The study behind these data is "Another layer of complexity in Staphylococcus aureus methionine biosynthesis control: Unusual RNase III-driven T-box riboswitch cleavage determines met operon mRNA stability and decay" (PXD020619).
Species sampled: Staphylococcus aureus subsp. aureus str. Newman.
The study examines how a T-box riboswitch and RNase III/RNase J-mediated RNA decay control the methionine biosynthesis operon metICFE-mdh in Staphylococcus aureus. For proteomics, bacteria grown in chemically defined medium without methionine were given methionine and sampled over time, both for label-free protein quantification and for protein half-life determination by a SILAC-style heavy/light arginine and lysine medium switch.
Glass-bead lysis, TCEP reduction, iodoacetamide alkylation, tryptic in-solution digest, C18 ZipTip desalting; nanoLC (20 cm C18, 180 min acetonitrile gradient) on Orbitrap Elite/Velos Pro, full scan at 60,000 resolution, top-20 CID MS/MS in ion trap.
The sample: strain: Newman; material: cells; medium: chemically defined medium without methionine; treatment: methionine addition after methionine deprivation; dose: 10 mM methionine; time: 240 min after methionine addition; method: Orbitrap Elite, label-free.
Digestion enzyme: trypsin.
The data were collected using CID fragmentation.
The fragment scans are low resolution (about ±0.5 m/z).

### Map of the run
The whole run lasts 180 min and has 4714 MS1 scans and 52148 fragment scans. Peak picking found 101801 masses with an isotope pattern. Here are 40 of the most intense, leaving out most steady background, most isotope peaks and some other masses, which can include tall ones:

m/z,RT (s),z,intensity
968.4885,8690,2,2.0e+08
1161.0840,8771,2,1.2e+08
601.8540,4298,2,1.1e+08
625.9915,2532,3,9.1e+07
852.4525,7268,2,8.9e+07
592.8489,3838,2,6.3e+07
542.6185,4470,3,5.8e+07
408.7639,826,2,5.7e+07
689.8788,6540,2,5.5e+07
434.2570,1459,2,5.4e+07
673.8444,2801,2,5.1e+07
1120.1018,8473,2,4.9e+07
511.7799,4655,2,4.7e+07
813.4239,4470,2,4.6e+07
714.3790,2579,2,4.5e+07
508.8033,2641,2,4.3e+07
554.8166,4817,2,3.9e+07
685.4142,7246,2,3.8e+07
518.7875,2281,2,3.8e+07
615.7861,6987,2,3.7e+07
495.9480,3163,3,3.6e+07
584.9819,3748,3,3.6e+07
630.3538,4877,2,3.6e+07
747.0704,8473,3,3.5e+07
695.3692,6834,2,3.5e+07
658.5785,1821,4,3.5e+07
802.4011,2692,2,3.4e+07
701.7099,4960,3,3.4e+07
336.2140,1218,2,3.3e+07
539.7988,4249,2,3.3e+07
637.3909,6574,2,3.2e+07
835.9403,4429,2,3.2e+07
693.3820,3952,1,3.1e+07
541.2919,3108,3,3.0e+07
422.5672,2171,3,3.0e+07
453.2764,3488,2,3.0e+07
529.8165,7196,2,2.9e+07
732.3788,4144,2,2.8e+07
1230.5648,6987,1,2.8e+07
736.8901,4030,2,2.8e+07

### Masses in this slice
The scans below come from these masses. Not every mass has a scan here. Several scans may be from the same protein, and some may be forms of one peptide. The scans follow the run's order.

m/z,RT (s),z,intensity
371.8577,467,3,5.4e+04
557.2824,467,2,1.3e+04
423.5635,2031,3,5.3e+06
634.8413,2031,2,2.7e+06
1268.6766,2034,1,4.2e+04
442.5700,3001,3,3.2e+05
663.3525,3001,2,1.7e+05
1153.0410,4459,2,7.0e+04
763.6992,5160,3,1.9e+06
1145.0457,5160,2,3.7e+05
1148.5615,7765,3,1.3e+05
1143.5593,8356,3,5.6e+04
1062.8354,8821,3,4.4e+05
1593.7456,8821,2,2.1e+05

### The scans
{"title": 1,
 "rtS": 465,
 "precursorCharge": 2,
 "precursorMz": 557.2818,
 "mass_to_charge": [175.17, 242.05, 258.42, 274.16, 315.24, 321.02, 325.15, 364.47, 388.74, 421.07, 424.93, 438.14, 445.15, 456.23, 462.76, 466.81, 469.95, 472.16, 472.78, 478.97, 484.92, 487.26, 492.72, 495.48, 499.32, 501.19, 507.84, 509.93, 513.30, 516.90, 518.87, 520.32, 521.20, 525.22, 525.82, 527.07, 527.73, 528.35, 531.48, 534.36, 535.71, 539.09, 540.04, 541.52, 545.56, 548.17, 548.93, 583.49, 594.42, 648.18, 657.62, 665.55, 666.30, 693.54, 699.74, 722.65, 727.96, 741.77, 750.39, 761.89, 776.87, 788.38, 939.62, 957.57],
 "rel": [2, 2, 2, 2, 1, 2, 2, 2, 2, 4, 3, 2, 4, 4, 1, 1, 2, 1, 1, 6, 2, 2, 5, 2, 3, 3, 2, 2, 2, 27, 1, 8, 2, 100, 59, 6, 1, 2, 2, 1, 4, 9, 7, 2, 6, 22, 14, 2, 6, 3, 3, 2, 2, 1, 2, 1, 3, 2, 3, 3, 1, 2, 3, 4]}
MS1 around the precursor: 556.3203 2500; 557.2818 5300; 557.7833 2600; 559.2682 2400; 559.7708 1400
Annotated peaks:
ion	m/z
y4	520.32
y8	957.57
b5	594.42
precursor-H2O^2+	548.17
y4 isotope	521.20
Call: RGNHEVM(+15.99)VR
Estimated confidence: 90%
Source protein: Aconitate hydratase A (acnA, P63433)

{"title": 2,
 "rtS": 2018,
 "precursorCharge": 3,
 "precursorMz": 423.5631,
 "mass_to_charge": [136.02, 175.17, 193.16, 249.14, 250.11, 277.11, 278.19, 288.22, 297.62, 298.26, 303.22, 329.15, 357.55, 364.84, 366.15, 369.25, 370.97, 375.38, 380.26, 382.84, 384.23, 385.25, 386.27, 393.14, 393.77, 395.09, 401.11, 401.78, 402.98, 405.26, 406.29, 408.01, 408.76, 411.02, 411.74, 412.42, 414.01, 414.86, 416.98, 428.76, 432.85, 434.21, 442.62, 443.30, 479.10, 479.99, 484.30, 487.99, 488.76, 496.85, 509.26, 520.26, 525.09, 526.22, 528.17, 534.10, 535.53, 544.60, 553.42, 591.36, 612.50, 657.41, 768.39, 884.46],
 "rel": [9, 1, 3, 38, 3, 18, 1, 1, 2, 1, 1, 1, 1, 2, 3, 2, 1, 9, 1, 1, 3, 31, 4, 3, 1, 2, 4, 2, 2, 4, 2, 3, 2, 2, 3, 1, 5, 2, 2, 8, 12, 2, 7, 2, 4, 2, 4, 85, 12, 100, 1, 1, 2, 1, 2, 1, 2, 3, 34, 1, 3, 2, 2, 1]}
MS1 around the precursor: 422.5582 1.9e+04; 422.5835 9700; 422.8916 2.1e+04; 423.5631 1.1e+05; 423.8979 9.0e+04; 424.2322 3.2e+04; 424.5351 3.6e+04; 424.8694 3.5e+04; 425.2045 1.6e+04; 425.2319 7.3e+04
Annotated peaks:
ion	m/z
y3	385.25
y3^2+	193.16
y4	484.30
y5	612.50
y6^2+	375.38
y7^2+	432.85
y8^2+	496.85
y9^2+	553.42
b2	277.11
b3	405.26
b6^2+	393.14
b7^2+	442.62
y8-H2O^2+	487.99
a2	249.14
immonium Y	136.02
y3 isotope	386.27
Call: YLQDHQVPIR
Estimated confidence: 99%
Source protein: Aconitate hydratase A (acnA, P63433)

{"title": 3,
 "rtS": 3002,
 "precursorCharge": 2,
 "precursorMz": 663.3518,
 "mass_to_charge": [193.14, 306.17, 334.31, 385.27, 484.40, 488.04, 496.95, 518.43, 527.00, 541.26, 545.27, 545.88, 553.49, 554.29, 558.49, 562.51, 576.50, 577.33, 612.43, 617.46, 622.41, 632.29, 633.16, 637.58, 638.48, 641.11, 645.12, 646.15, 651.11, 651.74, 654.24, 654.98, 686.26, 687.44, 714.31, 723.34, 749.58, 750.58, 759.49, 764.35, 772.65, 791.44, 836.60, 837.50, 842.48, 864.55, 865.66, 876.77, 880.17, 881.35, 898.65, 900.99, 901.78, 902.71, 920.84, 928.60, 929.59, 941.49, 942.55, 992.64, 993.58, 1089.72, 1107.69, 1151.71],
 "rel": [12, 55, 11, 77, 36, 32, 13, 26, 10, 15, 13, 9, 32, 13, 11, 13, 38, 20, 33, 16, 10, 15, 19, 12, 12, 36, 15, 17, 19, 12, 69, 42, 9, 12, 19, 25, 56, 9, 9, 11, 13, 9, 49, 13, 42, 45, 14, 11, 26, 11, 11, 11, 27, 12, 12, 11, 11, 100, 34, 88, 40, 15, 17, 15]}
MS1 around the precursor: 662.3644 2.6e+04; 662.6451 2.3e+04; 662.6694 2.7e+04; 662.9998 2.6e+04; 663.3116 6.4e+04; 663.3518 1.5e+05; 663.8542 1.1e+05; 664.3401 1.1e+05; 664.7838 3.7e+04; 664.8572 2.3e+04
Against scan 2, this peptide measures about 57.02 Da heavier. The peaks in common include scan 2's y3, y4, y5, y8^2+ and y9^2+. Moved by the same mass: scan 2's b2 to 334.31.
Annotated peaks:
ion	m/z
y3	385.27
y4	484.40
y5	612.43
y6	749.58
y7	864.55
y8	992.64
y8^2+	496.95
y9^2+	553.49
b2	334.31
b4	577.33
b5	714.31
b6	842.48
b7	941.49
b9	1151.71
b9^2+	576.50
a1	193.14
a2	306.17
precursor-H2O^2+	654.24
y6 isotope	750.58
y7 isotope	865.66
b7 isotope	942.55
y8 isotope	993.58
Call: (+57.02)-YLQDHQVPIR
Estimated confidence: 85%
Source protein: Aconitate hydratase A (acnA, P63433)

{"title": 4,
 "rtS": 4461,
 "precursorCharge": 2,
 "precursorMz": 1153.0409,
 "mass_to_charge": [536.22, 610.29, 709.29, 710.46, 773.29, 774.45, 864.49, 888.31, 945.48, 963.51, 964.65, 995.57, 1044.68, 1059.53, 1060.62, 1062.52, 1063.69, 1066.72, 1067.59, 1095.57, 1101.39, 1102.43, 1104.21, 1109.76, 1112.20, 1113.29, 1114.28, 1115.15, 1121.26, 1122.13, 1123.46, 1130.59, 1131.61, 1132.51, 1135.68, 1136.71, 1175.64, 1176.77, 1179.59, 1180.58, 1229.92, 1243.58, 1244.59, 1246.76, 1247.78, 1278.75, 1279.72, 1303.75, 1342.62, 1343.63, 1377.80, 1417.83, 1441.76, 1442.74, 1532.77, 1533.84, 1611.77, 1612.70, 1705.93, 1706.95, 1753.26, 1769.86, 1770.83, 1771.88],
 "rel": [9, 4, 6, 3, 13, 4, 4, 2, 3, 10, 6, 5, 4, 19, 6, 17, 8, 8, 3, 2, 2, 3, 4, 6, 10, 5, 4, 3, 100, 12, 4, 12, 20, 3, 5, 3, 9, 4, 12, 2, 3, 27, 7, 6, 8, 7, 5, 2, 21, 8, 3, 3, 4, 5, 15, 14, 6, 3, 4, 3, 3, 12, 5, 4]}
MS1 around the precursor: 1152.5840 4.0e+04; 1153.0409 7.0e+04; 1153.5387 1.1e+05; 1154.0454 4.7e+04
Annotated peaks:
ion	m/z
y6	610.29
y7	773.29
y8	888.31
y10	1059.53
y11	1130.59
y12	1243.58
y13	1342.62
y14	1441.76
y16	1611.77
y18	1769.86
b4	536.22
b8	864.49
b9	963.51
b10	1062.52
b11	1175.64
b12	1246.76
b13	1303.75
b14	1417.83
b15	1532.77
b9-H2O	945.48
b10-H2O	1044.68
y7 isotope	774.45
b9 isotope	964.65
y10 isotope	1060.62
b10 isotope	1063.69
b11 isotope	1176.77
y12 isotope	1244.59
y13 isotope	1343.63
b15 isotope	1533.84
y16 isotope	1612.70
y18 isotope	1770.83
Call: YKEDGTGLVVLAGNDYGM(+15.99)GSSR
Estimated confidence: 99%
Source protein: Aconitate hydratase A (acnA, P63433)

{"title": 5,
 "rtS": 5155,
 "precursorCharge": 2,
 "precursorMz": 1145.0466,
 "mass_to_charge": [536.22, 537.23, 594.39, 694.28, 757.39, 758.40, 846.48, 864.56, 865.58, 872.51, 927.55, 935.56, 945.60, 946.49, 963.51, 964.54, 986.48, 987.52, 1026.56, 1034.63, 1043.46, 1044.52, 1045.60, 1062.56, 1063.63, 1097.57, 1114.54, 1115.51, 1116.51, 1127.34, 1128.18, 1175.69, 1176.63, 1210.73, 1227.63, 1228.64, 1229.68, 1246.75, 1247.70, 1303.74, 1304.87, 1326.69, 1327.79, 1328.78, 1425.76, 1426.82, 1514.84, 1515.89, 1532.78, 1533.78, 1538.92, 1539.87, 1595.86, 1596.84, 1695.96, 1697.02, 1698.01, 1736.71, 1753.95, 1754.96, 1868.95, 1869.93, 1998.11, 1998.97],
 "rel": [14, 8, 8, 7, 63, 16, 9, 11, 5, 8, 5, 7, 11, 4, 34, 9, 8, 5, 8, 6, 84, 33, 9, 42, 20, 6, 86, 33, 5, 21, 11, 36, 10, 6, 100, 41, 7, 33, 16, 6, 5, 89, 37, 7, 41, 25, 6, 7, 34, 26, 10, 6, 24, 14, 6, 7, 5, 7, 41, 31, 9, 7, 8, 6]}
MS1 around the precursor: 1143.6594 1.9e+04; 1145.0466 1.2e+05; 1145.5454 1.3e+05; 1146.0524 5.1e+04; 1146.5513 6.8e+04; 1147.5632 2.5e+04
Against scan 4, this peptide measures about 15.99 Da lighter. The peaks in common include that scan's b4, b8, b9, b10, b11, b12, b13 and b15. Moved by the same mass: that scan's y6 to 594.39, y7 to 757.39, y8 to 872.51, y10 to 1043.46, y11 to 1114.54.
Annotated peaks:
ion	m/z
y6	594.39
y7	757.39
y8	872.51
y9	986.48
y10	1043.46
y11	1114.54
y12	1227.63
y13	1326.69
y14	1425.76
y15	1538.92
y16	1595.86
y18	1753.95
y19	1868.95
y20	1998.11
b4	536.22
b6	694.28
b8	864.56
b9	963.51
b10	1062.56
b11	1175.69
b12	1246.75
b13	1303.74
b15	1532.78
b16	1695.96
y10-NH3	1026.56
y11-NH3	1097.57
b8-H2O	846.48
b9-H2O	945.60
b15-H2O	1514.84
b15-NH3	1515.89
a9	935.56
a10	1034.63
y7 isotope	758.40
b8 isotope	865.58
b9 isotope	964.54
y9 isotope	987.52
y10 isotope	1044.52
b10 isotope	1063.63
y11 isotope	1115.51
b11 isotope	1176.63
y12 isotope	1228.64
b12 isotope	1247.70
b13 isotope	1304.87
y13 isotope	1327.79
y14 isotope	1426.82
b15 isotope	1533.78
y15 isotope	1539.87
y16 isotope	1596.84
y18 isotope	1754.96
y19 isotope	1869.93
y20 isotope	1998.97
Call: YKEDGTGLVVLAGNDYGMGSSR
Estimated confidence: 99%
Source protein: Aconitate hydratase A (acnA, P63433)

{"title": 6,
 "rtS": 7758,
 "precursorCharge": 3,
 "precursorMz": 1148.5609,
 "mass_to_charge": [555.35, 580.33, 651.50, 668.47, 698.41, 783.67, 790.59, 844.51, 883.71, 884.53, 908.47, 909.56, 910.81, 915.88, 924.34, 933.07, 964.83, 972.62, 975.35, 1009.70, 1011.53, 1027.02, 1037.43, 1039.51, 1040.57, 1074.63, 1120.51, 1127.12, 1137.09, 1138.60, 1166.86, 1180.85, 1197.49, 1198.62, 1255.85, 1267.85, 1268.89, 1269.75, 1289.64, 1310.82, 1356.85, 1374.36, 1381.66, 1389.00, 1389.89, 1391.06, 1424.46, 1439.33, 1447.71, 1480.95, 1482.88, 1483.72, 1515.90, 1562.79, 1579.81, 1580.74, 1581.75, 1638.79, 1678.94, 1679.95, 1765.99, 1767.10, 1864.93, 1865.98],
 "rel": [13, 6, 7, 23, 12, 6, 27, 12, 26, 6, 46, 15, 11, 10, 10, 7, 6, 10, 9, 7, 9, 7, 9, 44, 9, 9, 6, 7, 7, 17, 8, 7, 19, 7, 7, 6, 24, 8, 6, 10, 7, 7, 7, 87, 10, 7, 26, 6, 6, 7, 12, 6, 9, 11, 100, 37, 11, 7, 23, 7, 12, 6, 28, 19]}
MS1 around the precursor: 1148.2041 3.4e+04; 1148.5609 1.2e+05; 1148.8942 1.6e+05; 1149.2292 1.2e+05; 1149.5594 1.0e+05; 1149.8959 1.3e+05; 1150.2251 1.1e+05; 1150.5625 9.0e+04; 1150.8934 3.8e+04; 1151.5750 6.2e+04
Annotated peaks:
ion	m/z
y6	698.41
y8	908.47
y9	1039.51
y10	1138.60
y11	1267.85
y12	1381.66
y13	1482.88
y14	1579.81
y14^2+	790.59
y15	1765.99
y15^2+	883.71
y25^2+	1389.00
y26^2+	1424.46
y27^2+	1480.95
b6	668.47
b11^2+	555.35
b15	1515.90
b16	1678.94
b17	1864.93
b17^2+	933.07
b23^2+	1268.89
y14-NH3	1562.79
b5-NH3	580.33
b6-NH3	651.50
b18-H2O^2+	972.62
y8 isotope	909.56
y9 isotope	1040.57
y13 isotope	1483.72
y14 isotope	1580.74
b16 isotope	1679.95
y15 isotope	1767.10
b17 isotope	1865.98
Call: IKNQLAPGTEGGFTTYWPTNEVMPIFDAAM(+15.99)K
Estimated confidence: 99%
Source protein: Aconitate hydratase A (acnA, P63433)

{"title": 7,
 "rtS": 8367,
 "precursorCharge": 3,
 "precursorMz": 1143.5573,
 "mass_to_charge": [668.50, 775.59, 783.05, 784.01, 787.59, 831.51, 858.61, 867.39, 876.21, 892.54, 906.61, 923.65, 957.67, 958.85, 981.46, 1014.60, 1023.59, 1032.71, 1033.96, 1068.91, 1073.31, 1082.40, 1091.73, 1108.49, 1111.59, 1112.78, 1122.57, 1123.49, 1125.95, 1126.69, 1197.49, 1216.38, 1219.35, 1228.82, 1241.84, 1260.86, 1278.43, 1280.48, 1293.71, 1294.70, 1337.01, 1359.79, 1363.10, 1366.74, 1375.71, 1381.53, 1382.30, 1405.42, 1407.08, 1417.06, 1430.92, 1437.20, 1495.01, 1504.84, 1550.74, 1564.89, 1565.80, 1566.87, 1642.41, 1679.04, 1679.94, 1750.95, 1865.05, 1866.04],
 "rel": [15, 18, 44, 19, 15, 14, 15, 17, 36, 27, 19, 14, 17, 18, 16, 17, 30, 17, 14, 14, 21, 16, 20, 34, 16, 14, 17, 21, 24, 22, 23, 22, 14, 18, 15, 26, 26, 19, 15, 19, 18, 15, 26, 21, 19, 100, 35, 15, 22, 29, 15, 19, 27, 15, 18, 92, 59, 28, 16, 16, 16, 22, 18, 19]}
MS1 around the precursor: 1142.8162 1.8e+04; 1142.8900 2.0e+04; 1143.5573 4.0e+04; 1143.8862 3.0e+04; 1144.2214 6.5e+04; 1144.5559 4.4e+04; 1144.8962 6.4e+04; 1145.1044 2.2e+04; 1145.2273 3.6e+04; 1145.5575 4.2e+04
Compared with scan 6, this peptide measures about 15.01 Da lighter. Shared peaks include scan 6's b6, b16 and b17. Shifted by that mass, divided by the ion's charge: that scan's y12 to 1366.74, y14 to 1564.89, y14^2+ to 783.05, y15 to 1750.95, y15^2+ to 876.21.
Annotated peaks:
ion	m/z
y8	892.54
y9	1023.59
y10	1122.57
y12	1366.74
y14	1564.89
y14^2+	783.05
y15	1750.95
y15^2+	876.21
y16^2+	957.67
y25^2+	1381.53
y26^2+	1417.06
b6	668.50
b9	923.65
b16	1679.04
b17	1865.05
b18^2+	981.46
b9-NH3	906.61
b11-H2O	1091.73
y14 isotope	1565.80
b16 isotope	1679.94
b17 isotope	1866.04
Call: IKNQLAPGTEGGFTTYWPTN(+0.98)EVMPIFDAAMK
Estimated confidence: 85%
Source protein: Aconitate hydratase A (acnA, P63433)

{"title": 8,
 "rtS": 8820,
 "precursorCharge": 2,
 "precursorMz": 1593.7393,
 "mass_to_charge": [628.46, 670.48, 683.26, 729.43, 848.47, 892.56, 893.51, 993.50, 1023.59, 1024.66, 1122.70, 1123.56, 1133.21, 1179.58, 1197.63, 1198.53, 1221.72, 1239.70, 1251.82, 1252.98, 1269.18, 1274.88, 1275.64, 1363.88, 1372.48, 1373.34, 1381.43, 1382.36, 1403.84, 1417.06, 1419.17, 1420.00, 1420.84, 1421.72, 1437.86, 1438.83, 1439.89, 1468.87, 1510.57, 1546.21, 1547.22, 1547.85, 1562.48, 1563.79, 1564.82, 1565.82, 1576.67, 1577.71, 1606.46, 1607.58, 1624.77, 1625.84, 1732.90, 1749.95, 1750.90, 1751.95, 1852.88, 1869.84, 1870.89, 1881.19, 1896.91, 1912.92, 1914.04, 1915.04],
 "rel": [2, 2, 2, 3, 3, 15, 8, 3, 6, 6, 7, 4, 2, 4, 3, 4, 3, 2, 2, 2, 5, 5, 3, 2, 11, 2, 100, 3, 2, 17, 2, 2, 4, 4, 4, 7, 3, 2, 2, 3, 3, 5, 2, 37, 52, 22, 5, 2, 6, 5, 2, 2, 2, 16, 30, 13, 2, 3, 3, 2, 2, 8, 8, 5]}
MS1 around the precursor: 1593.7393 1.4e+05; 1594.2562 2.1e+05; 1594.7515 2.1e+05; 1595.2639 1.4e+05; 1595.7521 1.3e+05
Relative to scan 7, the neutral mass is about 242.19 Da lighter. Recurring here: that scan's y8, y9 and y10.
Annotated peaks:
ion	m/z
y8	892.56
y9	1023.59
y10	1122.70
y14	1563.79
y15	1749.95
y16	1912.92
b14	1437.86
y15-NH3	1732.90
b14-NH3	1420.84
y8 isotope	893.51
y10 isotope	1123.56
b14-NH3 isotope	1421.72
y16 isotope	1914.04
Call: NQLAPGTEGGFTTYWPTNEVMPIFDAAMK
Estimated confidence: 90%
Source protein: Aconitate hydratase A (acnA, P63433)

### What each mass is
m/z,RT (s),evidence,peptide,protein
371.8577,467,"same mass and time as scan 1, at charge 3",RGNHEVM(+15.99)VR,acnA
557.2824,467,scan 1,RGNHEVM(+15.99)VR,acnA
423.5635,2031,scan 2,YLQDHQVPIR,acnA
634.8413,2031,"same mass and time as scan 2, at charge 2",YLQDHQVPIR,acnA
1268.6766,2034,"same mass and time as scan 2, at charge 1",YLQDHQVPIR,acnA
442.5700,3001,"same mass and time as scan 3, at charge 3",(+57.02)-YLQDHQVPIR,acnA
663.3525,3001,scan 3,(+57.02)-YLQDHQVPIR,acnA
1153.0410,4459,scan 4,YKEDGTGLVVLAGNDYGM(+15.99)GSSR,acnA
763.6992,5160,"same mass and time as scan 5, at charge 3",YKEDGTGLVVLAGNDYGMGSSR,acnA
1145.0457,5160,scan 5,YKEDGTGLVVLAGNDYGMGSSR,acnA
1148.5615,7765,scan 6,IKNQLAPGTEGGFTTYWPTNEVMPIFDAAM(+15.99)K,acnA
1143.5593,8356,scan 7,IKNQLAPGTEGGFTTYWPTN(+0.98)EVMPIFDAAMK,acnA
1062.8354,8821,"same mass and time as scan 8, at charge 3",NQLAPGTEGGFTTYWPTNEVMPIFDAAMK,acnA
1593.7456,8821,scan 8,NQLAPGTEGGFTTYWPTNEVMPIFDAAMK,acnA

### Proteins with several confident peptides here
- Scans 1, 2, 3, 4, 5, 6, 7 and 8: 5 peptides of Aconitate hydratase A (acnA, P63433). These scans cover residues 701-710, 719-727 and 735-787 of its 901 residues.